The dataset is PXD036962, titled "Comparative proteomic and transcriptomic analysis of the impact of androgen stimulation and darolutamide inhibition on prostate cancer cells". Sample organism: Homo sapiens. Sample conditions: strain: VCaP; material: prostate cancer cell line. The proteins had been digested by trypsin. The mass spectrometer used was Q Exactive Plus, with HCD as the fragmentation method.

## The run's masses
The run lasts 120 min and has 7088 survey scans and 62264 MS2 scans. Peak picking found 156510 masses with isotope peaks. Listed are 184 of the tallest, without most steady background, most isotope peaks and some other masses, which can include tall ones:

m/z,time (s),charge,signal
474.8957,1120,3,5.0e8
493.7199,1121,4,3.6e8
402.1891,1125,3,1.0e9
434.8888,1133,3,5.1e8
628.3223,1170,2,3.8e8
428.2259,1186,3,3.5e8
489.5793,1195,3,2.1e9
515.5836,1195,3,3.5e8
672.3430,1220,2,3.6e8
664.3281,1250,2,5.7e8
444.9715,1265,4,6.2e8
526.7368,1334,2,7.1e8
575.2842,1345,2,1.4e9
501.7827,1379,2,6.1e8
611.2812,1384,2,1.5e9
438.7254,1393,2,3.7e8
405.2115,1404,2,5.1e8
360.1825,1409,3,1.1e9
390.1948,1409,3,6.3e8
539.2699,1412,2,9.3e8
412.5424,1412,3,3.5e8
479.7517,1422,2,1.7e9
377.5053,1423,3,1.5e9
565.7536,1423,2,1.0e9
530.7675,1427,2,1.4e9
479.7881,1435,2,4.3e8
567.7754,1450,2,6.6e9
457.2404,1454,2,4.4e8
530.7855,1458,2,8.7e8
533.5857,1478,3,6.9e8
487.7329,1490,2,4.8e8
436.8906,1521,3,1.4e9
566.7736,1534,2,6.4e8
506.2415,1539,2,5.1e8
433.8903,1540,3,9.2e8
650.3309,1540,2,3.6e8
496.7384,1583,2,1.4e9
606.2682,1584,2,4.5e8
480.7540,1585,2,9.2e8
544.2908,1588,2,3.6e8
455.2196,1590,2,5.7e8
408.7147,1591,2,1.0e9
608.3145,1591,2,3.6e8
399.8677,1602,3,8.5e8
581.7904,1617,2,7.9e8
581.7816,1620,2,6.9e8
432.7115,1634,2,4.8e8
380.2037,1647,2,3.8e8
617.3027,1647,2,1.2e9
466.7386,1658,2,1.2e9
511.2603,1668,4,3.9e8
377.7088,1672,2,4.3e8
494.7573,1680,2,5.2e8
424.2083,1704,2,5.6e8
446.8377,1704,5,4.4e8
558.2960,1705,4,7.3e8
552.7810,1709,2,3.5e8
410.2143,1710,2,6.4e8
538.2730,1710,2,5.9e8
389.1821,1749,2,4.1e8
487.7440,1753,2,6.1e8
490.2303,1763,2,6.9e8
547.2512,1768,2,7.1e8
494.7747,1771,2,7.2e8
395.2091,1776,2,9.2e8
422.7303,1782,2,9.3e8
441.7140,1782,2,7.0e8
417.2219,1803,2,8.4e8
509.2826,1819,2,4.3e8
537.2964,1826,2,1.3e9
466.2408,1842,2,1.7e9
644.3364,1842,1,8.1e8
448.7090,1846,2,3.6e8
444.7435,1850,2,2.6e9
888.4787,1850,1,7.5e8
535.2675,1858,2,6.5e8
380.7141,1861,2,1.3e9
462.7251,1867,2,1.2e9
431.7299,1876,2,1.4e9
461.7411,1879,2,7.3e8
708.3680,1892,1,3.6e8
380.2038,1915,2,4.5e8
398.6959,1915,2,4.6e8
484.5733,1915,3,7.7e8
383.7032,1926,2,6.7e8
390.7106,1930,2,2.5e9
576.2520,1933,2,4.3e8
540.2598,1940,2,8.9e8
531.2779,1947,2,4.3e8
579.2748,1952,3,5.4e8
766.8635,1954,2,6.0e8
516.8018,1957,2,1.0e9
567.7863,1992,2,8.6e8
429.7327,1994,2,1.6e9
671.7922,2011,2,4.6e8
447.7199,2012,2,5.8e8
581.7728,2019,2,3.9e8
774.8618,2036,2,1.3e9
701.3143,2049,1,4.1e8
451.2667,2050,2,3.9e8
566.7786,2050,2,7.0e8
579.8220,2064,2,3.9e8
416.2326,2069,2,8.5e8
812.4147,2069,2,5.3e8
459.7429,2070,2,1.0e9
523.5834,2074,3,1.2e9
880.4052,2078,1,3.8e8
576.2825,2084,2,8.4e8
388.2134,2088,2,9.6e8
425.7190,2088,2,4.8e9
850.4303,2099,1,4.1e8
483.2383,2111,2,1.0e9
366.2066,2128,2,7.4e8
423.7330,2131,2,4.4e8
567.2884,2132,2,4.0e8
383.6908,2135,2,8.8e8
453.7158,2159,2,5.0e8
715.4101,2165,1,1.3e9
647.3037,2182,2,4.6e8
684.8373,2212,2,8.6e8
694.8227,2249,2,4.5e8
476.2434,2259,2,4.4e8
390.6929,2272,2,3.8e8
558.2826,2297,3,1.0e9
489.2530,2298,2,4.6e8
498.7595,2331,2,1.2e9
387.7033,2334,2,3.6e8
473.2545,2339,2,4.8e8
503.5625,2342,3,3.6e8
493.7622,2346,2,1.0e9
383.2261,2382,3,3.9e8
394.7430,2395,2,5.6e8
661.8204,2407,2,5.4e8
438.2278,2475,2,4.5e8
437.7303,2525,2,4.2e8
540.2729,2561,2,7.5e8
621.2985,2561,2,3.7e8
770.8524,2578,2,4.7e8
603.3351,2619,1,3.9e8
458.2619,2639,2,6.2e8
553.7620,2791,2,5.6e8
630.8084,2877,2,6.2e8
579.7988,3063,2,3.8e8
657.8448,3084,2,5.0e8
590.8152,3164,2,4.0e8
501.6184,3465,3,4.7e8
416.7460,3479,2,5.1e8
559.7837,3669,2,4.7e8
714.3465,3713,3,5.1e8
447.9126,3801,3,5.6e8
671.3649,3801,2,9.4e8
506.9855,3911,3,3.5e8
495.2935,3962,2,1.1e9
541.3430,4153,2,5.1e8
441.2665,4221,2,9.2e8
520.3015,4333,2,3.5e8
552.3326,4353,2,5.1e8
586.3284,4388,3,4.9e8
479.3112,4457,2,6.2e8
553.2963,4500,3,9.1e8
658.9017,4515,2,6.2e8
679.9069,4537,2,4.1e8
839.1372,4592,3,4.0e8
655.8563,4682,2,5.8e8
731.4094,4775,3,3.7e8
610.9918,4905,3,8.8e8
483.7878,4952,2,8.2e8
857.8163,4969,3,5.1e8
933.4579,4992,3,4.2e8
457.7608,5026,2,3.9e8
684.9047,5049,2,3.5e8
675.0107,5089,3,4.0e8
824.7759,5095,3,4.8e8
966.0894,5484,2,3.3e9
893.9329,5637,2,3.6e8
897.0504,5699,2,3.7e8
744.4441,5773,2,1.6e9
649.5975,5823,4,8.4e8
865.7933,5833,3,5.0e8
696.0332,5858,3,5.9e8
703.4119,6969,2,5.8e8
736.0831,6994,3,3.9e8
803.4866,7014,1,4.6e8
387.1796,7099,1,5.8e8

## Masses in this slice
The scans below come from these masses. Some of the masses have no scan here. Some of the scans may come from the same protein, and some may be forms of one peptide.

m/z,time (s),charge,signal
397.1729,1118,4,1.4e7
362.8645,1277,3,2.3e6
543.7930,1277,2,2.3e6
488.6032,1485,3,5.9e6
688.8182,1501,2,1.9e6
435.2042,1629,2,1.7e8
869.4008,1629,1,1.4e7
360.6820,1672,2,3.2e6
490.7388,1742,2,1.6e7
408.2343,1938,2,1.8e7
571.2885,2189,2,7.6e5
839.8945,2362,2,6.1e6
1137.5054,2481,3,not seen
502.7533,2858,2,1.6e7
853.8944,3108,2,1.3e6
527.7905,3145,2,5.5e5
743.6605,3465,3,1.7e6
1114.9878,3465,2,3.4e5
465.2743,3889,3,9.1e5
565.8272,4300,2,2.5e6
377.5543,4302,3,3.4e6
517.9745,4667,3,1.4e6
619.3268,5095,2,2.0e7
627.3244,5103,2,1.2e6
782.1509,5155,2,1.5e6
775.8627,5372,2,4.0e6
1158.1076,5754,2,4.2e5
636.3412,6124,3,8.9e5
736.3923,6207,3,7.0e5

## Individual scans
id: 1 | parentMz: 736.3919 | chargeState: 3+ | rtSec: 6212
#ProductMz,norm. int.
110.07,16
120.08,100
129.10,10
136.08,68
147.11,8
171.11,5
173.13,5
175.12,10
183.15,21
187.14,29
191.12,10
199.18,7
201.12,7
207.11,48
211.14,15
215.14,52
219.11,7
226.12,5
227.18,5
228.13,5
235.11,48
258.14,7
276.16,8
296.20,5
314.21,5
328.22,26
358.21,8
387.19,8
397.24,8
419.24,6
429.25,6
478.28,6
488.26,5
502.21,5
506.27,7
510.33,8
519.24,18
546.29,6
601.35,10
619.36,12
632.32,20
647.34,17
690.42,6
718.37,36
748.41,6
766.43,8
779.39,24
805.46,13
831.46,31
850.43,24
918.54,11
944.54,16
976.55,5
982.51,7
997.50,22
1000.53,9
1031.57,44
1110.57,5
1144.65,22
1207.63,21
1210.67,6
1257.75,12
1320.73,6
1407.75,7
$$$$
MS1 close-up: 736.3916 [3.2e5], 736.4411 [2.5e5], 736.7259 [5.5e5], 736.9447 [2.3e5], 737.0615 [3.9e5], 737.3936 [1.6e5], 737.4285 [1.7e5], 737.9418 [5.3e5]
Peak annotations:
147.11	y1 +K
276.16	y2 +E
519.24	y4 +NE
632.32	y5 +L
779.39	y6 +F
850.43	y7 +A
997.50	y8 +F
1110.57	y9 +L
1207.63	y10 +P
1407.75	y12 +SL
235.11	b2 +YA
1000.53	b9
129.10	y1-18
258.14	y2-18
387.19	y3-18
502.21	y4-17
982.51	b9-18
207.11	a2
173.13	internal SL-28
183.15	internal PL-28
191.12	internal AF-28
201.12	internal SL
211.14	internal PL
219.11	internal AF
228.13	internal LN
358.21	internal FPL
419.24	internal PLAH
429.25	internal AFPL
506.27	internal PLAHS
619.36	internal PLAHSL
110.07	imm(H)
120.08	imm(F)
136.08	imm(Y)
What it could be:
#1 YAFPLAHSLPLFAFLNEEK 99%
Source protein: Myotubularin (MTM1, Q13496)

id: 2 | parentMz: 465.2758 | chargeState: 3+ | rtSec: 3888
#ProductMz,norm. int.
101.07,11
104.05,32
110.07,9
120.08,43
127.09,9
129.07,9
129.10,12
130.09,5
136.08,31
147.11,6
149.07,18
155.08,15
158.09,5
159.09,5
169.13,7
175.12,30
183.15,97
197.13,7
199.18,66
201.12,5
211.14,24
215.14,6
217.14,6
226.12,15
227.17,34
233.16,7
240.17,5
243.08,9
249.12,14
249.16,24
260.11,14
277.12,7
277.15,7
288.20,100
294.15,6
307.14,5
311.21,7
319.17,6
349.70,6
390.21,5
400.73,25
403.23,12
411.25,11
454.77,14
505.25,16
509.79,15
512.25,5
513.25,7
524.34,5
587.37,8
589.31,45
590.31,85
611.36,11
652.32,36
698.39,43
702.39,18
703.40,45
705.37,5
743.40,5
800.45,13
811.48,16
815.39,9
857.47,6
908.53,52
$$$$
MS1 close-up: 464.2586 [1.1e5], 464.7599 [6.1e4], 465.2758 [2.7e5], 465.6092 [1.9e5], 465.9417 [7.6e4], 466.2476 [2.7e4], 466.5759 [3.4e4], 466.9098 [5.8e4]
Peak annotations:
175.12	y1 +R
411.25	y3 +HV
611.36	y5 +SI
698.39	y6 +S
349.70	y6^2
811.48	y7 +L
908.53	y8 +P
454.77	y8^2
227.17	b2 +LL
158.09	y1-17
509.79	y9-18^2
199.18	a2
101.07	imm(Q)
104.05	imm(M)
110.07	imm(H)
What it could be:
#1 LLMQPLSSIHVR 90%
Source protein: Telomere-associated protein RIF1 (RIF1, Q5UIP0)
Probable co-eluting peptide: AGPIWDLR, charge 2, m/z 464.26; its peaks: b2 129.07, b3 226.12, y2 288.20, y3 403.23, y4 589.31, y5 702.39

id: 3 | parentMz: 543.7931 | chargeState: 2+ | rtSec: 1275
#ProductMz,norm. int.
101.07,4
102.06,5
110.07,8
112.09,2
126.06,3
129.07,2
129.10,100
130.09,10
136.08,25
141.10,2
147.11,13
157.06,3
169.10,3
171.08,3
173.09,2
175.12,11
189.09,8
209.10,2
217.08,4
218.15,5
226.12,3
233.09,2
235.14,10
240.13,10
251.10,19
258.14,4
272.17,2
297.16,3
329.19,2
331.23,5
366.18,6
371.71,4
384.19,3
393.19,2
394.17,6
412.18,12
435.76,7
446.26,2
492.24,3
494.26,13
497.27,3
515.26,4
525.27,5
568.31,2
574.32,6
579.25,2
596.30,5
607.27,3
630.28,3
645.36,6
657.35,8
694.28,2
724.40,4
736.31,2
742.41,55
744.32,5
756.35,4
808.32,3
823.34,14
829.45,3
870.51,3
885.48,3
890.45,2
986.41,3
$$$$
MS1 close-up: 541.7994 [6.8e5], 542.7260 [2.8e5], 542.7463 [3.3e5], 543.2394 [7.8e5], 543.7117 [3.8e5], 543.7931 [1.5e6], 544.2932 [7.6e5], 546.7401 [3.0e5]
Peak annotations:
147.11	y1 +K
218.15	y2 +A
331.23	y3 +L
446.26	y4 +D
574.32	y6 +GA
645.36	y7 +A
742.41	y8 +P
371.71	y8^2
870.51	y9 +K
435.76	y9^2
217.08	b2 +SE
756.35	b8
129.10	y1-18
130.09	y1-17
724.40	y8-18
189.09	a2
226.12	internal PAG
297.16	internal PAGA
412.18	internal PAGAD
525.27	internal PAGADL
102.06	imm(E)
What it could be:
#1 SEKPAGADLAK 99%
Source protein: Elongin-A (ELOA, Q14241)

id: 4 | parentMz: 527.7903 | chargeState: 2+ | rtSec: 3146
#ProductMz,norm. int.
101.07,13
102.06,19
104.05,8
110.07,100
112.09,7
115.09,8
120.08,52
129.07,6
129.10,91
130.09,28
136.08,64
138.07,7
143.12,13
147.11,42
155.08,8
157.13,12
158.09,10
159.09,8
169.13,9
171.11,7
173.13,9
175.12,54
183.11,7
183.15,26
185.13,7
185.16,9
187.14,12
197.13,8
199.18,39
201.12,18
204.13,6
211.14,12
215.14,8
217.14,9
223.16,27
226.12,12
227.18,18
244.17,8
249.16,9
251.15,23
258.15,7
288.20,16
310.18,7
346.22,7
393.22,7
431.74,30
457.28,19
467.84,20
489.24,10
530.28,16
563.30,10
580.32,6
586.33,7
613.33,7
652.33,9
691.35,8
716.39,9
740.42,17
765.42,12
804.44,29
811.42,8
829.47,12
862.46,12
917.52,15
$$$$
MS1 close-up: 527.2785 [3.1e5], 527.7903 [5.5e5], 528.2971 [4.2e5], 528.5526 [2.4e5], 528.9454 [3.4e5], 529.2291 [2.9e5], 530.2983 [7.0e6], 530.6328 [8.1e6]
Peak annotations:
175.12	y1 +R
288.20	y2 +L
563.30	y4 +GW[Dioxidation]
691.35	y5 +Q
804.44	y6 +L
917.52	y7 +L
251.15	b2 +HL
158.09	y1-17
489.24	y3-17
346.22	b3-18
862.46	b7-18
431.74	b7-18^2
223.16	a2
101.07	imm(Q)
110.07	imm(H)
112.09	imm(R-17)
159.09	imm(W)
What it could be:
#1 HLLQGW[Dioxidation]LR 90%
Source protein: Condensin complex subunit 3 (NCAPG, Q9BPX3)

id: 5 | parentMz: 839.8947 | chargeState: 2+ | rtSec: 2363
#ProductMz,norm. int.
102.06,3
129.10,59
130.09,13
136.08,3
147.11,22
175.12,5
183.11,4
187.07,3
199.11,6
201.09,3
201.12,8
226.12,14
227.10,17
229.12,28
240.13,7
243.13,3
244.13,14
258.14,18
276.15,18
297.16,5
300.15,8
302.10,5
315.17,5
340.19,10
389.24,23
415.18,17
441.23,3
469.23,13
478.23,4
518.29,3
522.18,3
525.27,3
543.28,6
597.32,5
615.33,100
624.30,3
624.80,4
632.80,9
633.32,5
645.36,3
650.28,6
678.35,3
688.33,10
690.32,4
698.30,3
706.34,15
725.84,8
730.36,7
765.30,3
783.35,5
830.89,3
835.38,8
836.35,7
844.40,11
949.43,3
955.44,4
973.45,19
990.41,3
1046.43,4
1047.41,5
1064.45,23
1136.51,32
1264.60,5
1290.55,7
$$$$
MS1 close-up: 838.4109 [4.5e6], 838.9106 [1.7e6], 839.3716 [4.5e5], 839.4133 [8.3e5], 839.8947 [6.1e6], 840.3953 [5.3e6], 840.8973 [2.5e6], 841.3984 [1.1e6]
Peak annotations:
147.11	y1 +K
276.15	y2 +E
389.24	y3 +L
518.29	y4 +E
615.33	y5 +P
730.36	y6 +D
844.40	y7 +N
973.45	y8 +E
1136.51	y9 +Y
1264.60	y10 +K
632.80	y10^2
690.32	y11^2 +D
725.84	y12^2 +A
783.35	y13^2 +D
229.12	b2 +LD
300.15	b3 +A
415.18	b4 +D
543.28	b5 +K
706.34	b6 +Y
835.38	b7 +E
949.43	b8 +N
1064.45	b9 +D
1290.55	b11 +PE
129.10	y1-18
130.09	y1-17
258.14	y2-18
597.32	y5-18
955.44	y8-18
624.30	y10-17^2
525.27	b5-18
688.33	b6-18
1046.43	b9-18
201.12	a2
678.35	a6
830.89	parent-18^2
187.07	internal DA
199.11	internal PE-28
227.10	internal PE
243.13	internal EL
244.13	internal DK
302.10	internal DAD
315.17	internal ADK
340.19	internal PEL
469.23	internal PELE
478.23	internal ADKY
522.18	internal YEND
102.06	imm(E)
136.08	imm(Y)
624.80	y10-17^2+i
What it could be:
#1 LDADKYENDPELEK 99%
Source protein: Acireductone dioxygenase (ADI1, Q9BV57)

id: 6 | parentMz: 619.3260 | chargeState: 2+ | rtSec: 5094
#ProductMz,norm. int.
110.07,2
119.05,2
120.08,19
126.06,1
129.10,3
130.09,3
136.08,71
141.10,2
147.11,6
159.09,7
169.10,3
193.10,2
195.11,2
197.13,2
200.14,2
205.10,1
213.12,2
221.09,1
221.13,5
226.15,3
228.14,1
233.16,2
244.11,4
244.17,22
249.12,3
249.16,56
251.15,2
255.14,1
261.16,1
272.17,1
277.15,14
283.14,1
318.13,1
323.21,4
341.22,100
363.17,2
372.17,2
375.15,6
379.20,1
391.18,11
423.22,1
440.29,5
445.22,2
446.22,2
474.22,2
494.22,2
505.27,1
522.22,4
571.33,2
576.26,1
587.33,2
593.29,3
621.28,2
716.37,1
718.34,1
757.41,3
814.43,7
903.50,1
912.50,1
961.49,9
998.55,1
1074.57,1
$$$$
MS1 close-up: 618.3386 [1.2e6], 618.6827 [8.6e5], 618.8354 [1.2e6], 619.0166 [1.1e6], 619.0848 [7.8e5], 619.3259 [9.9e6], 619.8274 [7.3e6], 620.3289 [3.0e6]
Peak annotations:
147.11	y1 +K
244.17	y2 +P
341.22	y3 +P
440.29	y4 +V
571.33	y5 +M
757.41	y6 +W
379.20	y6^2
814.43	y7 +G
961.49	y8 +F
1074.57	y9 +L
277.15	b2 +YL
129.10	y1-18
130.09	y1-17
226.15	y2-18
323.21	y3-18
249.16	a2
195.11	internal PP
197.13	internal VP
205.10	internal FG
233.16	internal LF-28
244.11	internal GW
261.16	internal LF
318.13	internal WM
375.15	internal GWM
391.18	internal FGW
474.22	internal GWMV
522.22	internal FGWM
120.08	imm(F)
136.08	imm(Y)
159.09	imm(W)
What it could be:
#1 YLFGWMVPPK 99%
Source protein: Delta(24)-sterol reductase (DHCR24, Q15392)

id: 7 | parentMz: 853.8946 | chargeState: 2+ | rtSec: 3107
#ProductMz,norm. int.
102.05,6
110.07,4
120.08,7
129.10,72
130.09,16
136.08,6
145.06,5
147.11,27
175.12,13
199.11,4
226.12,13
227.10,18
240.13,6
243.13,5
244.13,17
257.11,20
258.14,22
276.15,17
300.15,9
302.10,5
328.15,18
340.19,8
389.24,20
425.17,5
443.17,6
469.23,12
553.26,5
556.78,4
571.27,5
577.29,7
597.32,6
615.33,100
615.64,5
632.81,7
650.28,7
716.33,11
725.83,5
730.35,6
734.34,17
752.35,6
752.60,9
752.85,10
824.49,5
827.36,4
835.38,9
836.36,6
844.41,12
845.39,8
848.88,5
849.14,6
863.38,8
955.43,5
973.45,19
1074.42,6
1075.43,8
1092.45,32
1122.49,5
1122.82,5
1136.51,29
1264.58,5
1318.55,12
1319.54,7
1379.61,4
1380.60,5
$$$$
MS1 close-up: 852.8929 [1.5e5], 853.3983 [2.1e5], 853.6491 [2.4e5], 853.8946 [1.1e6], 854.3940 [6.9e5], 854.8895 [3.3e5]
Compared with scan 5, the neutral mass is about 28.00 Da heavier. Recurring here: scan 5's y5, y6, y7, y8, y9, y10, y10^2 and y12^2. Shifted by that mass: scan 5's b2 to 257.11, b3 to 328.15, b4 to 443.17, b5 to 571.27, b6 to 734.34.
Peak annotations:
147.11	y1 +K
276.15	y2 +E
389.24	y3 +L
615.33	y5 +PE
730.35	y6 +D
844.41	y7 +N
973.45	y8 +E
1136.51	y9 +Y
1264.58	y10 +K
632.81	y10^2
1379.61	y11 +D
725.83	y12^2 +A
257.11	b2 +[Formyl]-LD
328.15	b3 +A
443.17	b4 +D
571.27	b5 +K
734.34	b6 +Y
863.38	b7 +E
1092.45	b9 +ND
1318.55	b11 +PE
716.33	b12^2 +L
129.10	y1-18
130.09	y1-17
258.14	y2-18
597.32	y5-18
955.43	y8-18
425.17	b4-18
553.26	b5-18
1074.42	b9-18
1075.43	b9-17
300.15	a3
835.38	a7
845.39	parent-17^2
199.11	internal PE-28
227.10	internal PE
243.13	internal EL
244.13	internal DK
302.10	internal DAD
340.19	internal PEL
469.23	internal PELE
102.05	imm(E)
136.08	imm(Y)
1380.60	y11+i
What it could be:
#1 [Formyl]-LDADKYENDPELEK 85%
#2 none of these 15%
Source protein: Acireductone dioxygenase (ADI1, Q9BV57)

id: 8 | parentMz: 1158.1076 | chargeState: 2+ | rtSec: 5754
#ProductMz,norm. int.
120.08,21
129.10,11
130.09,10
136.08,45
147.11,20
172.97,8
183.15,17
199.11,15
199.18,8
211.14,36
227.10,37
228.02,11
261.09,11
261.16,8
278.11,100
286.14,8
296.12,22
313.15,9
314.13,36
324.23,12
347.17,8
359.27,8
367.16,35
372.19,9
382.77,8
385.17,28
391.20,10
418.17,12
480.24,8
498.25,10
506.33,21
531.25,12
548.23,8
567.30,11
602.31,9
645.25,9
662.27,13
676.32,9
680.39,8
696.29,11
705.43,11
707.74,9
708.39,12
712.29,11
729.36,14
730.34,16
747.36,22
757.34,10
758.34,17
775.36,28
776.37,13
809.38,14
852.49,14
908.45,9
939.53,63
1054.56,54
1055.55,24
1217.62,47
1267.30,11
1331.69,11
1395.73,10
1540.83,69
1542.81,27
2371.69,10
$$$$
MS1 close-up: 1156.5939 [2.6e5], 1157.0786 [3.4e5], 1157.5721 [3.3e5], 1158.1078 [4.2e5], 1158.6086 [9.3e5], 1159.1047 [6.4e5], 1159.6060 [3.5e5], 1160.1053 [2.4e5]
Peak annotations:
147.11	y1 +K
359.27	y3 +LV
506.33	y4 +F
705.43	y6 +AQ
852.49	y7 +F
939.53	y8 +S
1054.56	y9 +N[Deamidated]
1217.62	y10 +Y
1540.83	y13 +PLI
278.11	b2 +YN
391.20	b3 +L
775.36	b7
129.10	y1-18
130.09	y1-17
261.09	b2-17
757.34	b7-18
758.34	b7-17
183.15	internal LP-28
199.11	internal PE-28
211.14	internal LP
227.10	internal PE
296.12	internal PES-18
314.13	internal PES
324.23	internal PLI
385.17	internal PESA
120.08	imm(F)
136.08	imm(Y)
What it could be:
#1 YNLPESAPLIYN[Deamidated]SFAQFLVK 99%
Source protein: 5'-nucleotidase domain-containing protein 1 (NT5DC1, Q5TFE4)

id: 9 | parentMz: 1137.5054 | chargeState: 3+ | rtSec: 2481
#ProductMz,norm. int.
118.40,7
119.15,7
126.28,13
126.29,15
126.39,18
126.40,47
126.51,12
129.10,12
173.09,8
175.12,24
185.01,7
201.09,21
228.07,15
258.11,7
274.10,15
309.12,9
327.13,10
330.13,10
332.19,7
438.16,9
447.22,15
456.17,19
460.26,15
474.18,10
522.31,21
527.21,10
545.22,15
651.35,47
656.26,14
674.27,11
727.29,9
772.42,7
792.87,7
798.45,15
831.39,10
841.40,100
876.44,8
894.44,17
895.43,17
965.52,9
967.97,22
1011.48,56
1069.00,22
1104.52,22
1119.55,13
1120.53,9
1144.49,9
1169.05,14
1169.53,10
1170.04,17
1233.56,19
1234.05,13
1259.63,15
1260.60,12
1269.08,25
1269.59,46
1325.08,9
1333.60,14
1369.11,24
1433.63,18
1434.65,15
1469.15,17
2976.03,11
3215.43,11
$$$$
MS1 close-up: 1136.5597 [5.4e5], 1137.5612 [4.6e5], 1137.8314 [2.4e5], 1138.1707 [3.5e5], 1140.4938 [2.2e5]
Peak annotations:
175.12	y1 +R
460.26	y4 +PTS
831.39	y8
792.87	y16^2
841.40	y17^2 +P
967.97	y20^2 +GPV
1011.48	y21^2 +S
1069.00	y22^2 +D
1104.52	y23^2 +A
1169.05	y24^2 +E
1233.56	y25^2 +E
1269.08	y26^2 +A
1333.60	y27^2 +E
1369.11	y28^2 +A
1433.63	y29^2 +E
1469.15	y30^2 +A
201.09	b2 +EA
474.18	b5 +SGE
545.22	b6 +A
674.27	b7 +E
1325.08	y27-17^2
327.13	b4-18
456.17	b5-18
527.21	b6-18
656.26	b7-18
727.29	b8-18
173.09	a2
258.11	internal GEA
274.10	internal SGE
330.13	internal EAE
1269.59	y26^2+i
What it could be:
#1 EASGEAEAEAEEADSGPVPGGERPAGEGQGEPTSR 98%
Source protein: Calmodulin-regulated spectrin-associated protein 3 (CAMSAP3, Q9P1Y5)

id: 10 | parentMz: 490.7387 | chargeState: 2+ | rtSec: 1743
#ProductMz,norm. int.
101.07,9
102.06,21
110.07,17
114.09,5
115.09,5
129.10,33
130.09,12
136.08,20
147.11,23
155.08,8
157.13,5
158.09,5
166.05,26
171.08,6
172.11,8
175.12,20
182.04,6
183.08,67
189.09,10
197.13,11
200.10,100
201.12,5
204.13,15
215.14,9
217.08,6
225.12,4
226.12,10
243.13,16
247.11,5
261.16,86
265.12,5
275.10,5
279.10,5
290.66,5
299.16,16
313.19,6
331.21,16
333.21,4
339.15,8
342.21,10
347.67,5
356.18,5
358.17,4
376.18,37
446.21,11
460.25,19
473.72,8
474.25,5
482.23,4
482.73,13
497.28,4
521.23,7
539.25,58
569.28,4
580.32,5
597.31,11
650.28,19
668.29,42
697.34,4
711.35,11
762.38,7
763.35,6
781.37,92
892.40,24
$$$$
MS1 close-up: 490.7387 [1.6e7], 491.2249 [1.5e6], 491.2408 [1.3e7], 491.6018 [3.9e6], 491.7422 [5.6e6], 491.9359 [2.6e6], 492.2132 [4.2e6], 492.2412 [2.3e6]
Peak annotations:
147.11	y1 +K
204.13	y2 +G
261.16	y3 +G
376.18	y4 +D
539.25	y5 +Y
668.29	y6 +E
781.37	y7 +L
200.10	b2 +AQ
313.19	b3 +L
129.10	y1-18
130.09	y1-17
358.17	y4-18
521.23	y5-18
650.28	y6-18
892.40	y8-17
446.21	y8-18^2
183.08	b2-17
172.11	a2
215.14	internal LE-28
225.12	internal LE-18
243.13	internal LE
279.10	internal YD
101.07	imm(Q)
102.06	imm(E)
136.08	imm(Y)
What it could be:
#1 AQLEYDGGK 99%
Source protein: FYVE, RhoGEF and PH domain-containing protein 4 (FGD4, Q96M96)

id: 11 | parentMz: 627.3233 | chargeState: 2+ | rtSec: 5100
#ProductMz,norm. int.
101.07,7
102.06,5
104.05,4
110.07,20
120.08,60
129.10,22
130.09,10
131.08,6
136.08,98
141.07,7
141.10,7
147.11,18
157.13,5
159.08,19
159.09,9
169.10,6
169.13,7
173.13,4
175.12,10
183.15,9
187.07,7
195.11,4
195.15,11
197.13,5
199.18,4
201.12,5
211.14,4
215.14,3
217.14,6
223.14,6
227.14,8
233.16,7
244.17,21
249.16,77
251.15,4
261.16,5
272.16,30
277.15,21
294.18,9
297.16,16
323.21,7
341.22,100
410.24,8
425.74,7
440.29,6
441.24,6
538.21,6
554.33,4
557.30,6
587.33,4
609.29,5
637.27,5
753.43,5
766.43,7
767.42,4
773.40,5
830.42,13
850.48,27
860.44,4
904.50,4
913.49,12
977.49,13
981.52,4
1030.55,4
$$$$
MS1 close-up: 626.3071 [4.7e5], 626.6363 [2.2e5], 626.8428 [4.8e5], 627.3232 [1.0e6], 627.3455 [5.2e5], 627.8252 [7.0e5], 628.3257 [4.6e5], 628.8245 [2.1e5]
Against scan 6, this peptide measures about 15.99 Da heavier. Recurring here: scan 6's b2, y1, y2, y3 and y4. Moved by the same mass: scan 6's y5 to 587.33, y6 to 773.40, y7 to 830.42, y8 to 977.49.
Peak annotations:
147.11	y1 +K
244.17	y2 +P
341.22	y3 +P
440.29	y4 +V
587.33	y5 +M[Oxidation]
773.40	y6 +W
830.42	y7 +G
977.49	y8 +F
277.15	b2 +YL
129.10	y1-18
130.09	y1-17
227.14	y2-17
323.21	y3-18
913.49	y8-64
249.16	a2
169.13	internal VP-28
195.11	internal PP
197.13	internal VP
233.16	internal LF-28
261.16	internal LF
538.21	internal FGWM[Oxidation]
104.05	imm(M)
120.08	imm(F)
136.08	imm(Y)
159.09	imm(W)
What it could be:
#1 YLFGWM[Oxidation]VPPK 99%
Source protein: Delta(24)-sterol reductase (DHCR24, Q15392)
Probable co-eluting peptide: SALMPAQLFFK, charge 2, m/z 626.85; its peaks: b2 159.08, b3 272.16, y2 294.18, y4 554.33, y6 753.43, y7 850.48, y8 981.52

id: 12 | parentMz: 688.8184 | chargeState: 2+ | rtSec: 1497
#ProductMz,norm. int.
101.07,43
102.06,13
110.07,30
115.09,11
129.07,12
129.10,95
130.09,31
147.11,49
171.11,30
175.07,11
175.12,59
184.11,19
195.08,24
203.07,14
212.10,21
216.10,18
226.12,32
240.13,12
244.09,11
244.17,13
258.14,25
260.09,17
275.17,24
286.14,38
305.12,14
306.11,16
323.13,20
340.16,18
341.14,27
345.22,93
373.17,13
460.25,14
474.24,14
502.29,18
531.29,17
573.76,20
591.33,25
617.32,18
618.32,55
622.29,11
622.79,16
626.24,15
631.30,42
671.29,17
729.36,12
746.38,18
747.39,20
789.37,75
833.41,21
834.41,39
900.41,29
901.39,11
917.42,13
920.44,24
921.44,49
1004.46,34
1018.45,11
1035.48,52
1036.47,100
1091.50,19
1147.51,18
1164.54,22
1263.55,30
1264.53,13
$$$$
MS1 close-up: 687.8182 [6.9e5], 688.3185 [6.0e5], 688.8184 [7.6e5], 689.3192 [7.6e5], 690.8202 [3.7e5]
Peak annotations:
147.11	y1 +K
275.17	y2 +Q
502.29	y4 +NL
617.32	y5 +N[Deamidated]
789.37	y7 +GD
917.42	y8 +Q
1004.46	y9 +S
1091.50	y10 +S
1263.55	y12 +GD
171.11	b2 +IG
286.14	b3 +D
373.17	b4 +S
129.10	y1-18
130.09	y1-17
900.41	y8-17
258.14	a3
260.09	internal GDS
101.07	imm(Q)
What it could be:
#1 IGDSSQGDN[Deamidated]NLQK 95%
#2 IGDSSQGDNN[Deamidated]LQK 5%
The site of the modification is ambiguous.
Source protein: Ubiquitin-protein ligase E3A (UBE3A, Q05086)

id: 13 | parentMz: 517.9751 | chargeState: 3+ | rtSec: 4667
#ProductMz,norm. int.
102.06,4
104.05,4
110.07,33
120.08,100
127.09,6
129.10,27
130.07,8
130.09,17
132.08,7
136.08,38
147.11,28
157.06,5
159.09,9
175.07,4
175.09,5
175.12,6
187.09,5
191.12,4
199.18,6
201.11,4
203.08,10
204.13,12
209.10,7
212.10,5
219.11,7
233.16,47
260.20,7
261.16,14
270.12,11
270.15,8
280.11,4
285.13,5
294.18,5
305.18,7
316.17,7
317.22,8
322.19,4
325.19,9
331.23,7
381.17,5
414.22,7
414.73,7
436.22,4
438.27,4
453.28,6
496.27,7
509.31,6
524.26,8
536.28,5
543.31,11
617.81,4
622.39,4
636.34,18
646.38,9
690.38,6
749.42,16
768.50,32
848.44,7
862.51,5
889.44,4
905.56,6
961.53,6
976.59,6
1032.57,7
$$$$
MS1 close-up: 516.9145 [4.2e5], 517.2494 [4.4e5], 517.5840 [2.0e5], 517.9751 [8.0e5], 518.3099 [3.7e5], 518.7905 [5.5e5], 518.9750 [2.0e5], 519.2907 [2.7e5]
Peak annotations:
147.11	y1 +K
260.20	y2 +L
331.23	y3 +A
768.50	y7
905.56	y8 +H
453.28	y8^2
976.59	y9 +A
646.38	y12^2 +AML
261.16	b2 +LF
129.10	y1-18
130.09	y1-17
233.16	a2
175.09	internal AM-28
191.12	internal FA-28
203.08	internal AM
209.10	internal AH
212.10	internal PN
219.11	internal FA
316.17	internal AML
322.19	internal LAH
325.19	internal PNI
438.27	internal PNII
509.31	internal PNIIA
622.39	internal PNIIAL
104.05	imm(M)
110.07	imm(H)
120.08	imm(F)
What it could be:
#1 LFAMLAHPNIIALK 99%
Source protein: Mitogen-activated protein kinase kinase kinase 11 (MAP3K11, Q16584)
Probable co-eluting peptide: SSLLSLMTGK, charge 2, m/z 518.79; its peaks: y2 204.13, y3 305.18, y4 436.22, y6 636.34, y7 749.42, y8 862.51

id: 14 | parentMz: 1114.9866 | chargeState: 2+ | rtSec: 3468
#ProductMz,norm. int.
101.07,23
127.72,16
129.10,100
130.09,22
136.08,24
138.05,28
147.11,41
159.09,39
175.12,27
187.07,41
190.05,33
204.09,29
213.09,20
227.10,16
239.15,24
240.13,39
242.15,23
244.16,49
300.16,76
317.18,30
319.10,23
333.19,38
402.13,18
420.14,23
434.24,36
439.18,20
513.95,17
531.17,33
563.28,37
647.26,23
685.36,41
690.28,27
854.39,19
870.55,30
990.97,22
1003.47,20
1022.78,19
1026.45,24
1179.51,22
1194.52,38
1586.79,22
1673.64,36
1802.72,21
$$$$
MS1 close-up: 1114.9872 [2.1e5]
Peak annotations:
147.11	y1 +K
333.19	y2 +W
434.24	y3 +T
563.28	y4 +E
854.39	y6 +YQ
1026.45	y8 +GD
1673.64	y13
187.07	b2 +DA
300.16	b3 +L
685.36	b6 +QKE
129.10	y1-18
130.09	y1-17
101.07	imm(Q)
136.08	imm(Y)
159.09	imm(W)
What it could be:
#1 DALQKEEEMEGDYQETWK 99%
Source protein: Elongin-A (ELOA, Q14241)

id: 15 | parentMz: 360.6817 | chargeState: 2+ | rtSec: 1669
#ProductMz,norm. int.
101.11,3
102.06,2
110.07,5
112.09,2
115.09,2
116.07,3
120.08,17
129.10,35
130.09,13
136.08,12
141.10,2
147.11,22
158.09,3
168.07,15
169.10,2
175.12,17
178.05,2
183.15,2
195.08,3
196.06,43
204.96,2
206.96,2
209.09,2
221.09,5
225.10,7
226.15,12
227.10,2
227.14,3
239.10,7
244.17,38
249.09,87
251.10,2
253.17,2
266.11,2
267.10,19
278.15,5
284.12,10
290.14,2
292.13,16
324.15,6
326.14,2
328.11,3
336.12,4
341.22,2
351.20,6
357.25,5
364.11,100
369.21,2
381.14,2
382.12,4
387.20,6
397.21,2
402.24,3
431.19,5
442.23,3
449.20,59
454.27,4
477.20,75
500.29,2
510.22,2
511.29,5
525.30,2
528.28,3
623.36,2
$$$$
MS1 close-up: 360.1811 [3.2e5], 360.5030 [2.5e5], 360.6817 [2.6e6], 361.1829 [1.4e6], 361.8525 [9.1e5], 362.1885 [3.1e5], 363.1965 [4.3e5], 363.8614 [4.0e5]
Peak annotations:
147.11	y1 +K
244.17	y2 +P
402.24	y4 +GT
477.20	b6
129.10	y1-18
130.09	y1-17
226.15	y2-18
227.14	y2-17
449.20	a6
101.11	imm(K)
What it could be:
#1 GSSSGTPK 80%
#2 none of these 20%
Source protein: Mitogen-activated protein kinase kinase kinase 11 (MAP3K11, Q16584), if the peptide is right

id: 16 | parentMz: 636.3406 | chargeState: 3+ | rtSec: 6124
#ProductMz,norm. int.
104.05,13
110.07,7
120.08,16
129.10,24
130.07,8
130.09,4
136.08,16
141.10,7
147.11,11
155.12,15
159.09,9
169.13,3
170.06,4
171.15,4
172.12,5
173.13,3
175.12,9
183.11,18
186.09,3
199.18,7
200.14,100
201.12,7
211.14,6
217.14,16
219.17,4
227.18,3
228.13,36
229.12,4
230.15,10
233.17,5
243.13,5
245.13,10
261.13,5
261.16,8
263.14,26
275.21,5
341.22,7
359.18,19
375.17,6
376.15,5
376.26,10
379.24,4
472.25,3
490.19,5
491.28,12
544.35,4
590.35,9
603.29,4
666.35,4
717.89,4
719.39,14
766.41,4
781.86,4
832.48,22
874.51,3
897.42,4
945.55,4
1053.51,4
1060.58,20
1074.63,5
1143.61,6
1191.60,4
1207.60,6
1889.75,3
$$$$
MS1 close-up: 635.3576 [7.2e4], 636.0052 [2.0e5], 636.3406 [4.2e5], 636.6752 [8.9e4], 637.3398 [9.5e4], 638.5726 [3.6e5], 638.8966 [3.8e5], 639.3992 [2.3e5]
Peak annotations:
147.11	y1 +K
275.21	y2 +K
376.26	y3 +T
491.28	y4 +D
590.35	y5 +V
719.39	y6 +E
832.48	y7 +L
945.55	y8 +I
1060.58	y9 +D
1207.60	y10 +M[Oxidation]
717.89	y12^2 +NL
228.13	b2 +NI
359.18	b3 +M
472.25	b4 +I
129.10	y1-18
130.09	y1-17
200.14	a2
199.18	internal IL-28
201.12	internal DI-28
217.14	internal IM-28
227.18	internal IL
229.12	internal DI
230.15	internal TK
243.13	internal LE
245.13	internal IM
261.13	internal LM[Oxidation]
341.22	internal INL
375.17	internal NLM[Oxidation]
376.15	internal LM[Oxidation]D
490.19	internal NLM[Oxidation]D
104.05	imm(M)
What it could be:
#1 NIMINLM[Oxidation]DILEVDTKK as its M+1 isotope 95%
Source protein: Delta(24)-sterol reductase (DHCR24, Q15392)

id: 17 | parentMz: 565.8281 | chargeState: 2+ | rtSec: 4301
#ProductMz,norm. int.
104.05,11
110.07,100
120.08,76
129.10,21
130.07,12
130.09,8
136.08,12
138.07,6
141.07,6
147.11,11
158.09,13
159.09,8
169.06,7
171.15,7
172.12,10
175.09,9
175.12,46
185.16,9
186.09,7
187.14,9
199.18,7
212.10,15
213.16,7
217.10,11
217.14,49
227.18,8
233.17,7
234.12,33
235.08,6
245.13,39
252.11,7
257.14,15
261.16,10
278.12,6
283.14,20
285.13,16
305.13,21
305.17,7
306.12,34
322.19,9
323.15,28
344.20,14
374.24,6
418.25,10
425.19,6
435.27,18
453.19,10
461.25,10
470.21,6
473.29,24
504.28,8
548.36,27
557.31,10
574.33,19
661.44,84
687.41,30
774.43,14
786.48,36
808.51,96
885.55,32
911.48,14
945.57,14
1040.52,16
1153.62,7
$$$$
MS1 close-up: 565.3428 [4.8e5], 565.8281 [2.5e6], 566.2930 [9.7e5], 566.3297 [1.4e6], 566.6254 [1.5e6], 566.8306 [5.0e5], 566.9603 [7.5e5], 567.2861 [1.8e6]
Peak annotations:
175.12	y1 +R
322.19	y2 +F
435.27	y3 +L
661.44	y5 +LI
808.51	y6 +F
945.57	y7 +H
473.29	y7^2
186.09	b2 +AN
323.15	b3 +H
470.21	b4 +F
418.25	y3-17
169.06	b2-17
305.13	b3-18
306.12	b3-17
453.19	b4-17
158.09	a2
557.31	parent-17^2
199.18	internal LI-28
227.18	internal LI
233.17	internal FL-28
252.11	internal NH
257.14	internal HF-28
261.16	internal FL
285.13	internal HF
374.24	internal FLI
110.07	imm(H)
120.08	imm(F)
What it could be:
#1 ANHFLILFR 99%
Source protein: Calmodulin-regulated spectrin-associated protein 3 (CAMSAP3, Q9P1Y5)
Probable co-eluting peptide: MLVVLLQGTR, charge 2, m/z 565.34; its peaks: b2 245.13, b3 344.20, y4 461.25, y5 574.33, y6 687.41, y7 786.48, y8 885.55

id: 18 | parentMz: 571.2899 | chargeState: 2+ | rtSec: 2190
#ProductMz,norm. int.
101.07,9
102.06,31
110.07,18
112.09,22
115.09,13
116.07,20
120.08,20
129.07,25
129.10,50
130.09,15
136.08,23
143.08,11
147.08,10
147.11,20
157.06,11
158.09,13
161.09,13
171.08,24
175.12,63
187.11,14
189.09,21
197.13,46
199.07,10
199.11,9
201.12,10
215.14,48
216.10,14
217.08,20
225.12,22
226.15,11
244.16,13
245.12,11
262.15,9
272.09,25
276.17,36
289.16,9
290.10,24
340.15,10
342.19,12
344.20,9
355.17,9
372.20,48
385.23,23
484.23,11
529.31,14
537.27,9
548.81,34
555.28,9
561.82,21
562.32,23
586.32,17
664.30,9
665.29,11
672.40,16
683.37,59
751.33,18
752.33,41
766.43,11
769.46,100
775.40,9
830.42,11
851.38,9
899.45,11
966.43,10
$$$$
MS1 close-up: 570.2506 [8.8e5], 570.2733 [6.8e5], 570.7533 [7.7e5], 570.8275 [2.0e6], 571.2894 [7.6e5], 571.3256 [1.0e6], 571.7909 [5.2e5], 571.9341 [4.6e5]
Peak annotations:
147.11	y1 +K
586.32	y5
683.37	y6 +P
342.19	y6^2
899.45	y8 +DT
129.10	y1-18
130.09	y1-17
225.12	b2-18
340.15	b3-18
102.06	a1
215.14	a2
What it could be:
#1 ELDTPPNVEK 90%
Source protein: Plexin-A3 (PLXNA3, P51805)

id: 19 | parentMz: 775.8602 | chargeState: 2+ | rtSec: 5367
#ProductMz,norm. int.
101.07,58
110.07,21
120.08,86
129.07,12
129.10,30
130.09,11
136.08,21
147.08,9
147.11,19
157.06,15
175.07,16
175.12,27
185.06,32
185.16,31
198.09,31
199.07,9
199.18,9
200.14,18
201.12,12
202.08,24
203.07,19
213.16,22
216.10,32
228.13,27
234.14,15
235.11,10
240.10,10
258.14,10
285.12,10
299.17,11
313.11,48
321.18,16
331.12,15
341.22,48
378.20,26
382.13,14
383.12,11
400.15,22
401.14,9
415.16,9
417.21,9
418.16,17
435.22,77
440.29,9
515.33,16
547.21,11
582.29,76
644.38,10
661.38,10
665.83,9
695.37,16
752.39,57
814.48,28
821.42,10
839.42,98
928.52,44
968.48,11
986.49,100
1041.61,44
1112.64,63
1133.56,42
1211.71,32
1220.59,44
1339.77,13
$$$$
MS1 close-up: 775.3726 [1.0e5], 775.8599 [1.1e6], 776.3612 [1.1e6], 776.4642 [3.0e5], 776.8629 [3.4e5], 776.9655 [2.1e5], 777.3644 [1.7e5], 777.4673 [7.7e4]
Peak annotations:
147.11	y1 +K
234.14	y2 +S
321.18	y3 +S
378.20	y4 +G
435.22	y5 +G
582.29	y6 +F
695.37	y7 +L
752.39	y8 +G
839.42	y9 +S
986.49	y10 +F
1133.56	y11 +F
1220.59	y12 +S
203.07	b2 +N[Deamidated]S
331.12	b3 +Q
418.16	b4 +S
129.10	y1-18
130.09	y1-17
417.21	y5-18
821.42	y9-18
968.48	y10-18
665.83	y13-18^2
185.06	b2-18
313.11	b3-18
400.15	b4-18
547.21	b5-18
175.07	a2
198.09	internal SQ-18
202.08	internal GGS
216.10	internal SQ
235.11	internal SF
258.14	internal SGL
101.07	imm(Q)
120.08	imm(F)
What it could be:
#1 N[Deamidated]SQSFFSGLFGGSSK 98%
Source protein: Alpha-soluble NSF attachment protein (NAPA, P54920)

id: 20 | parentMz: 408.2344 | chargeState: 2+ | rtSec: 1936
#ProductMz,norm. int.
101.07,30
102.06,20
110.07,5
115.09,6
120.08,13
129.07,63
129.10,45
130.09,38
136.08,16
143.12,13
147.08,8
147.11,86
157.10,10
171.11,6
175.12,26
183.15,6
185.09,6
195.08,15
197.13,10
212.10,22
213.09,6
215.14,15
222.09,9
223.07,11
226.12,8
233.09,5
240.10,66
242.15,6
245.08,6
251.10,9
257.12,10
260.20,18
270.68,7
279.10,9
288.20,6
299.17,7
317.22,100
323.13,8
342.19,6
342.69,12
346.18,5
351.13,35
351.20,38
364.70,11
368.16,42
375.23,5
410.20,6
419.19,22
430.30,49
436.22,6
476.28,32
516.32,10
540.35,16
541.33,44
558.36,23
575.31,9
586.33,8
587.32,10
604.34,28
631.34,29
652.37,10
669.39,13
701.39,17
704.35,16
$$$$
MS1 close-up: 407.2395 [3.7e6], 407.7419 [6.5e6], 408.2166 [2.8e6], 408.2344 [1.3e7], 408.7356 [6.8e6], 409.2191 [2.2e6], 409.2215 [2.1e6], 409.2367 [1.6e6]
Peak annotations:
147.11	y1 +K
260.20	y2 +L
317.22	y3 +G
430.30	y4 +L
558.36	y5 +Q
129.10	y1-18
130.09	y1-17
541.33	y5-17
669.39	y6-17
240.10	b2-18
368.16	b3-18
102.06	a1
299.17	internal QLG
101.07	imm(Q)
What it could be:
#1 EQQLGLK 99%
Source protein: COP9 signalosome complex subunit 7a (COPS7A, Q9UBW8)
Probable co-eluting peptide: LPQTLSR, charge 2, m/z 407.74; its peaks: y1 175.12, y3 375.23, y4 476.28, y5 604.34, y6 701.39

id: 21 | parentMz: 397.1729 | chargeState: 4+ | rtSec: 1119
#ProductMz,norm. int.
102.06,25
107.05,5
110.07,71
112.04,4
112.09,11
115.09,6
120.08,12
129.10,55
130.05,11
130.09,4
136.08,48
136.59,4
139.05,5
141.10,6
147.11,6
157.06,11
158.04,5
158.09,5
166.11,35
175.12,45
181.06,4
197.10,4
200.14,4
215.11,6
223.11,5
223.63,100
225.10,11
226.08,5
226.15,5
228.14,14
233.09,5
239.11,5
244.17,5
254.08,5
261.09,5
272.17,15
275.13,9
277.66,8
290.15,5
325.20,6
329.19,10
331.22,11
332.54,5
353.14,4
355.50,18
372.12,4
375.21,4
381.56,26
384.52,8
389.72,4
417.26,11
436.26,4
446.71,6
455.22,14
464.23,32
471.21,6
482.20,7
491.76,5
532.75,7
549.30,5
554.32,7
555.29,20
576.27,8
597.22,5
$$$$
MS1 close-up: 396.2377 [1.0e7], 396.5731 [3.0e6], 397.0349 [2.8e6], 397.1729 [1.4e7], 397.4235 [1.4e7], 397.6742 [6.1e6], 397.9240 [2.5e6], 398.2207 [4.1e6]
Peak annotations:
175.12	y1 +R
331.22	y2 +R
166.11	y2^2
223.63	y3^2 +D
464.23	y7^2
532.75	y8^2 +H
355.50	y8^3
576.27	y9^2 +S
384.52	y9^3
158.04	b1 +[Formyl]-E
158.09	y1-17
215.11	y3-17^2
455.22	y7-18^2
254.08	b2-18
130.05	a1
197.10	internal SH-28
225.10	internal SH
239.11	internal HT
275.13	internal HH
482.20	internal HTQD
102.06	imm(E)
110.07	imm(H)
112.09	imm(R-17)
136.08	imm(Y)
What it could be:
#1 [Formyl]-ENYSHHTQDDRR 85%
#2 none of these 15%
Source protein: TATA-binding protein-associated factor 2N (TAF15, Q92804)

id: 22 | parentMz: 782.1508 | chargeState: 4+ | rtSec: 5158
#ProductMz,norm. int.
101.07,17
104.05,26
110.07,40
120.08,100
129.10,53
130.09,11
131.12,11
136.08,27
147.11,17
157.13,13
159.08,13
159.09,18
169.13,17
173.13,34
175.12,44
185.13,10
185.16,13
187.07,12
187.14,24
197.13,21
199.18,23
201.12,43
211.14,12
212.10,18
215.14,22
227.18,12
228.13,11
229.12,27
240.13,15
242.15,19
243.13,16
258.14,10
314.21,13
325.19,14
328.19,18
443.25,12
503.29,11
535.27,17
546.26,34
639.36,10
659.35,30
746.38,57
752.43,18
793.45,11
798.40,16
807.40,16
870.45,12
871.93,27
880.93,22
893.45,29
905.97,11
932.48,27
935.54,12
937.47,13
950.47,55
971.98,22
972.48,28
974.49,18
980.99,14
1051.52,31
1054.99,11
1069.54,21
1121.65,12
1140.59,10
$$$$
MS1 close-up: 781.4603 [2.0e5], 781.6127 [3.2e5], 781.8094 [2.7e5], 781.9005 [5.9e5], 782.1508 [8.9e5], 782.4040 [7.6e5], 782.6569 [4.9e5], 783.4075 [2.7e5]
Peak annotations:
175.12	y1 +R
546.26	y4 +NQE
659.35	y5 +L
746.38	y6 +S
893.45	y7 +F
950.47	y8 +G
1051.52	y9 +T
201.12	b2 +SL
314.21	b3 +L
443.25	b4 +E
807.40	b15^2
880.93	b16^2 +F
937.47	b17^2 +L
980.99	b18^2 +S
871.93	b16-18^2
971.98	b18-18^2
972.48	b18-17^2
173.13	a2
159.08	internal TG
187.14	internal LT-28
197.13	internal LT-18
199.18	internal LL-28
215.14	internal LT
227.18	internal LL
228.13	internal LN
240.13	internal EK-18
243.13	internal LE
258.14	internal EK
101.07	imm(Q)
104.05	imm(M)
110.07	imm(H)
120.08	imm(F)
What it could be:
#1 SLLEKPSELMSHSSSFLSLTGFSLNQER as its M+1 isotope 99%
Source protein: Nonsense-mediated mRNA decay factor SMG7 (SMG7, Q92540)

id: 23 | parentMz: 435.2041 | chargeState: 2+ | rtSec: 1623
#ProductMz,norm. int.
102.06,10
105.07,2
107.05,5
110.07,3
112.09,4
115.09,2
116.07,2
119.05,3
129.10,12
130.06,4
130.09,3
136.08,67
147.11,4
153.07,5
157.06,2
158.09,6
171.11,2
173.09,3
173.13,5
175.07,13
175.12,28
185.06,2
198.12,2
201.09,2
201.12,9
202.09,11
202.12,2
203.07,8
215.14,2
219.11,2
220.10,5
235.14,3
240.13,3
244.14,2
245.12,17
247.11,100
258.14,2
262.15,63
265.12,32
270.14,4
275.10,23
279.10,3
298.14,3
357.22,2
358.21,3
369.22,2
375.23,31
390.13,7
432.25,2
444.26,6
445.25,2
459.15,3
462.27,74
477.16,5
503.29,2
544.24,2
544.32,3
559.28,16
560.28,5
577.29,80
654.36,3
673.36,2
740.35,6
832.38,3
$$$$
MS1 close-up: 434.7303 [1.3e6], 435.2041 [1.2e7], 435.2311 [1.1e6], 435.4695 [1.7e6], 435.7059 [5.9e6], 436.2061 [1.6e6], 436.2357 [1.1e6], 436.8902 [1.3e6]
Peak annotations:
175.12	y1 +R
262.15	y2 +S
375.23	y3 +I
462.27	y4 +S
577.29	y5 +D
740.35	y6 +Y
158.09	y1-17
244.14	y2-18
245.12	y2-17
357.22	y3-18
358.21	y3-17
444.26	y4-18
559.28	y5-18
275.10	b2-18
390.13	b3-18
477.16	b4-18
102.06	a1
265.12	a2
173.13	internal SI-28
175.07	internal DS-28
185.06	internal DS-18
201.12	internal SI
203.07	internal DS
279.10	internal YD
112.09	imm(R-17)
136.08	imm(Y)
What it could be:
#1 EYDSISR 99%
Source protein: Alpha-soluble NSF attachment protein (NAPA, P54920)

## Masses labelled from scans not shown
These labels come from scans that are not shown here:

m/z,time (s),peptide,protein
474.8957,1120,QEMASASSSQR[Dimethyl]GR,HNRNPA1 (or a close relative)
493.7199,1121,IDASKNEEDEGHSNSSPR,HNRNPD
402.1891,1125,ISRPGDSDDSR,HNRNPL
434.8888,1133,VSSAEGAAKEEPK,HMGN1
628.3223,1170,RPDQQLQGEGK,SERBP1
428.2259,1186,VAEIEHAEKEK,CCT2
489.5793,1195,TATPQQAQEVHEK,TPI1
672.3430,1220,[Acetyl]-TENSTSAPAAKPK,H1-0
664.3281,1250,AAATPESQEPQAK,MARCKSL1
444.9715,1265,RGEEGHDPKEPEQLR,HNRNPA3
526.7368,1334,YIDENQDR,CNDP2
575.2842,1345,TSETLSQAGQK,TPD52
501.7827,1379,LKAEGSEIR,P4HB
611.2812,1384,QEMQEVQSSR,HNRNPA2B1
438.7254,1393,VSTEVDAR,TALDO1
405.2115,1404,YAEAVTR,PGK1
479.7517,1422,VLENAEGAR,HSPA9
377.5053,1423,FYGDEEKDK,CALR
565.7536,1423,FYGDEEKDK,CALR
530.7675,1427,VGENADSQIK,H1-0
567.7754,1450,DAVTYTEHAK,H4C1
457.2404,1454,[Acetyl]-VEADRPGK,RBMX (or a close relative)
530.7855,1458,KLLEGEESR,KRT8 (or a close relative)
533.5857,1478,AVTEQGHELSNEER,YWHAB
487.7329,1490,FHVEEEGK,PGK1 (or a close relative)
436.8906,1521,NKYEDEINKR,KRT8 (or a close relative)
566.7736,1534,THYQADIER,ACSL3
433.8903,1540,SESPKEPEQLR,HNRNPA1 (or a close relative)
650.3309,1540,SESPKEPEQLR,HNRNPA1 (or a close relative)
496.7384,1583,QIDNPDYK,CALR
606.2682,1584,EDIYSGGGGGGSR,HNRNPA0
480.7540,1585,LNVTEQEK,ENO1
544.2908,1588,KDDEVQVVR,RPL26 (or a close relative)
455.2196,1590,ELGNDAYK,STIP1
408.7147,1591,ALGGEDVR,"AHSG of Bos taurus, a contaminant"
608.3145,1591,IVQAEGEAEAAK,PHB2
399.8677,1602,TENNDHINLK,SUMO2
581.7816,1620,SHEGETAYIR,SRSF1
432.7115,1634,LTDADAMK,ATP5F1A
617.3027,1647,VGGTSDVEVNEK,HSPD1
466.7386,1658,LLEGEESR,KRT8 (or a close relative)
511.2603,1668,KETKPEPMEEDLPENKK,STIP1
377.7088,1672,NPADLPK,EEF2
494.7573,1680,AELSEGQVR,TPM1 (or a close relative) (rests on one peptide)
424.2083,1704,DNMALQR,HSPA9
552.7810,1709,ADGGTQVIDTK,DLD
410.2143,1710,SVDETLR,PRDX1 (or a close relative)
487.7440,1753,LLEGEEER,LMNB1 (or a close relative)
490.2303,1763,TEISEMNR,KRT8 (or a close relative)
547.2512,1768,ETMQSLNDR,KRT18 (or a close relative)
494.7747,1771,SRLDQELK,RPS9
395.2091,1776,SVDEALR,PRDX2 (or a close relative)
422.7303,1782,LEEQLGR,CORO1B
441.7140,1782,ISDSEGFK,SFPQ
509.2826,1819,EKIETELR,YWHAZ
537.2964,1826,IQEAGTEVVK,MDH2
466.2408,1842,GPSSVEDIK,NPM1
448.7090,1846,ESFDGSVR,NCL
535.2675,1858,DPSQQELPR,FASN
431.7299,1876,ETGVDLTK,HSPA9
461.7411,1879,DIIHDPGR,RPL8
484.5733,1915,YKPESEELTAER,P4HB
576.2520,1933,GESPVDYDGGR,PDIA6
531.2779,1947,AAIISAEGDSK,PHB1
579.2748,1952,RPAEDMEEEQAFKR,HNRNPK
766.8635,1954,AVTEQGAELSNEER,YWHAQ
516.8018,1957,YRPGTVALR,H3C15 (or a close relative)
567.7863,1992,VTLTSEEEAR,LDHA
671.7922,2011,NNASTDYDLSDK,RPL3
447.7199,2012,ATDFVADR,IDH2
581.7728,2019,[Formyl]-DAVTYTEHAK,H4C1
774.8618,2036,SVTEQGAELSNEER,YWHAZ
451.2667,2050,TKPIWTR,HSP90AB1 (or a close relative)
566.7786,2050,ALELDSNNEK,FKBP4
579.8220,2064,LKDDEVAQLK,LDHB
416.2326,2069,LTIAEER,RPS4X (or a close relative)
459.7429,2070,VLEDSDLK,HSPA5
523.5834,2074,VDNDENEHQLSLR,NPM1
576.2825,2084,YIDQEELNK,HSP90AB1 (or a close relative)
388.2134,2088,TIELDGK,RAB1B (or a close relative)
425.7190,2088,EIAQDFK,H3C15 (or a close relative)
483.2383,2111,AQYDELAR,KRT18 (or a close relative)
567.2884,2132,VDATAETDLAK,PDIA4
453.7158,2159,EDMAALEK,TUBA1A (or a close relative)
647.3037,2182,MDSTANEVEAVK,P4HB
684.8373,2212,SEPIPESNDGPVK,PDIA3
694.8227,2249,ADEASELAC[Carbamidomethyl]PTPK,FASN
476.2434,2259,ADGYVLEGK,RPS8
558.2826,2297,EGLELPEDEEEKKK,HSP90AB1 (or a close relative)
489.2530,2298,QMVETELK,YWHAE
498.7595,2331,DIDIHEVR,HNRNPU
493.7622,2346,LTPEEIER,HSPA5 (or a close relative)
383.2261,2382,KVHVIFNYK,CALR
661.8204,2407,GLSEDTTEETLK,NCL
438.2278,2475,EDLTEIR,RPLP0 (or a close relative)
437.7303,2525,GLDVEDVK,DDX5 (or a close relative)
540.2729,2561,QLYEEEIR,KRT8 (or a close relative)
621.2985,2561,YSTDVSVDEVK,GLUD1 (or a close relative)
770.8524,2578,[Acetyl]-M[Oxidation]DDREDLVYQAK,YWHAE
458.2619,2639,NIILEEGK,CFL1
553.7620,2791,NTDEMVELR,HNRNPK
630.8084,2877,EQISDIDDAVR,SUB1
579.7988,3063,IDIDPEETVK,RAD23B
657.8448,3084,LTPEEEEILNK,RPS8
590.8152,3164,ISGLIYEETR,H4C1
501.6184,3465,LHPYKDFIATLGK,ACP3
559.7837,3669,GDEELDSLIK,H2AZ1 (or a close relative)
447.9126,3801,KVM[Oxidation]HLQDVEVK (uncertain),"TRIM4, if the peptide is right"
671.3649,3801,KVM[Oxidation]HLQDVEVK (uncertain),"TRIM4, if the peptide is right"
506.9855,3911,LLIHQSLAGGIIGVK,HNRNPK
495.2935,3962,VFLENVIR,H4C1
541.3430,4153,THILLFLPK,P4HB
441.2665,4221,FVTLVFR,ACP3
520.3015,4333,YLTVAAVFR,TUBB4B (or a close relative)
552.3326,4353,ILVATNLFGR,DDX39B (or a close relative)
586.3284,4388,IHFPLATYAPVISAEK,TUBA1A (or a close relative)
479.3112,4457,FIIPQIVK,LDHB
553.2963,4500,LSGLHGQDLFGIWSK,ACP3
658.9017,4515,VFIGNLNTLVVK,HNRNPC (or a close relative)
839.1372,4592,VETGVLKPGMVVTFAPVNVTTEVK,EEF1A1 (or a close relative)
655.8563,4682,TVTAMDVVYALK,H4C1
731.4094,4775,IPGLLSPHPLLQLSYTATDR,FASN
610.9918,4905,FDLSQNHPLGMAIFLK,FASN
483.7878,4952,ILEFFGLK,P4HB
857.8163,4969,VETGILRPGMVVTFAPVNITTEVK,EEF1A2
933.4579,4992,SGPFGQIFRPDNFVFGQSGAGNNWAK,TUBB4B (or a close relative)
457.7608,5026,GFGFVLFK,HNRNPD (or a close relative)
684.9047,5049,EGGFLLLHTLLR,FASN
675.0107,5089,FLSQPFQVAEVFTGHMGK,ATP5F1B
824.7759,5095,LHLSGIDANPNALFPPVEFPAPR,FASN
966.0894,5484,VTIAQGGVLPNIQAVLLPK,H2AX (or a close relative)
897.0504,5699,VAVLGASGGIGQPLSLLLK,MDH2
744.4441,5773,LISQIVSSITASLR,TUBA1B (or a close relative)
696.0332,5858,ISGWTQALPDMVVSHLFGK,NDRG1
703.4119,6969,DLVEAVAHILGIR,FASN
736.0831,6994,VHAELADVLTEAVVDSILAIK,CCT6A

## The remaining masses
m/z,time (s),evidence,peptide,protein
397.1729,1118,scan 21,[Formyl]-ENYSHHTQDDRR,TAF15
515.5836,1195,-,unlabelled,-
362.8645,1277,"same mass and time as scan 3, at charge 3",SEKPAGADLAK,ELOA
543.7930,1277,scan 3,SEKPAGADLAK,ELOA
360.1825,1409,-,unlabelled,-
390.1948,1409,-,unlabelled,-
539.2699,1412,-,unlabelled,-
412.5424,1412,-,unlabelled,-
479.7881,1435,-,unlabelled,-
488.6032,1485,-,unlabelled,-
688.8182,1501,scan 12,IGDSSQGDN[Deamidated]NLQK (site uncertain),UBE3A
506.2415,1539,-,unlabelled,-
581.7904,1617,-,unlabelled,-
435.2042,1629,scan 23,EYDSISR,NAPA
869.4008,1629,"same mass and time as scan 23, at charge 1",EYDSISR,NAPA
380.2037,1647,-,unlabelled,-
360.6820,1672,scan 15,GSSSGTPK (uncertain),"MAP3K11, if the peptide is right"
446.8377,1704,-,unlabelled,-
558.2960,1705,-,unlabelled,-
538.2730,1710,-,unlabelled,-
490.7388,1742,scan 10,AQLEYDGGK,FGD4
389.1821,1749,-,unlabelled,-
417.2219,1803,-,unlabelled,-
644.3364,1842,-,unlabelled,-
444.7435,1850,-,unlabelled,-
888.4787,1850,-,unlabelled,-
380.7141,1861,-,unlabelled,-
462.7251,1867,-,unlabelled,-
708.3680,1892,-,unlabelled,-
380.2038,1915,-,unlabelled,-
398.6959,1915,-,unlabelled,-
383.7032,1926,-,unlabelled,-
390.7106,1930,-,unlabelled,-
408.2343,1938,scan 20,EQQLGLK,COPS7A
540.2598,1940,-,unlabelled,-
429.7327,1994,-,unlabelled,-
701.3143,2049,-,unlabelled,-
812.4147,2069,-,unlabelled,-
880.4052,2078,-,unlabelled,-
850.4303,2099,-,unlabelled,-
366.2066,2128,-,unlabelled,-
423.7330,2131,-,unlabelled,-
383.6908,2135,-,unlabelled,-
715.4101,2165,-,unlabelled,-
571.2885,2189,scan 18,ELDTPPNVEK,PLXNA3
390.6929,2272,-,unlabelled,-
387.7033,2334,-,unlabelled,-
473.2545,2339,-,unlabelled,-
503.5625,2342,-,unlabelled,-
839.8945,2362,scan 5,LDADKYENDPELEK,ADI1
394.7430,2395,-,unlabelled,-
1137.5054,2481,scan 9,EASGEAEAEAEEADSGPVPGGERPAGEGQGEPTSR,CAMSAP3
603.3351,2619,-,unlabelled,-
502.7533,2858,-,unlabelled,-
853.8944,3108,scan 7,[Formyl]-LDADKYENDPELEK,ADI1
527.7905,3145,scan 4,HLLQGW[Dioxidation]LR,NCAPG
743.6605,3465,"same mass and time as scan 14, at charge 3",DALQKEEEMEGDYQETWK,ELOA
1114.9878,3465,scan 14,DALQKEEEMEGDYQETWK,ELOA
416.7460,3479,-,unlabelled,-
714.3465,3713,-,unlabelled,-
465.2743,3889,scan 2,LLMQPLSSIHVR,RIF1
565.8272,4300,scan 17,ANHFLILFR,CAMSAP3
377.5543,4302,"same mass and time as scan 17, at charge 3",ANHFLILFR,CAMSAP3
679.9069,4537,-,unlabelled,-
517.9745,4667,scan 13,LFAMLAHPNIIALK,MAP3K11
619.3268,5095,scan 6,YLFGWMVPPK,DHCR24
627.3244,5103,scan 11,YLFGWM[Oxidation]VPPK,DHCR24
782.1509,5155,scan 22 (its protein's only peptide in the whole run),SLLEKPSELMSHSSSFLSLTGFSLNQER as its M+1 isotope,SMG7 (rests on one peptide)
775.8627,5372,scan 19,N[Deamidated]SQSFFSGLFGGSSK,NAPA
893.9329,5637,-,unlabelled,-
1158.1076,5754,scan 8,YNLPESAPLIYN[Deamidated]SFAQFLVK,NT5DC1
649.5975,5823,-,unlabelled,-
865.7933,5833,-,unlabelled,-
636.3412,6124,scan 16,NIMINLM[Oxidation]DILEVDTKK as its M+1 isotope,DHCR24
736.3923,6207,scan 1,YAFPLAHSLPLFAFLNEEK,MTM1
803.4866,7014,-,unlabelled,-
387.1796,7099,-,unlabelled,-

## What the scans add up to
- Scans 3 and 14: 2 peptides of Elongin-A (ELOA, Q14241). These scans cover residues 100-117 and 462-472 of its 772 residues.
- Scans 6, 11 and 16: 2 peptides of Delta(24)-sterol reductase (DHCR24, Q15392). These scans cover residues 113-128 and 353-362 of its 516 residues.
- Scans 9 and 17: 2 peptides of Calmodulin-regulated spectrin-associated protein 3 (CAMSAP3, Q9P1Y5). These scans cover residues 644-678 and 1155-1163 of its 1249 residues.
- Scans 19 and 23: 2 peptides of Alpha-soluble NSF attachment protein (NAPA, P54920). These scans cover residues 23-37 and 265-271 of its 295 residues.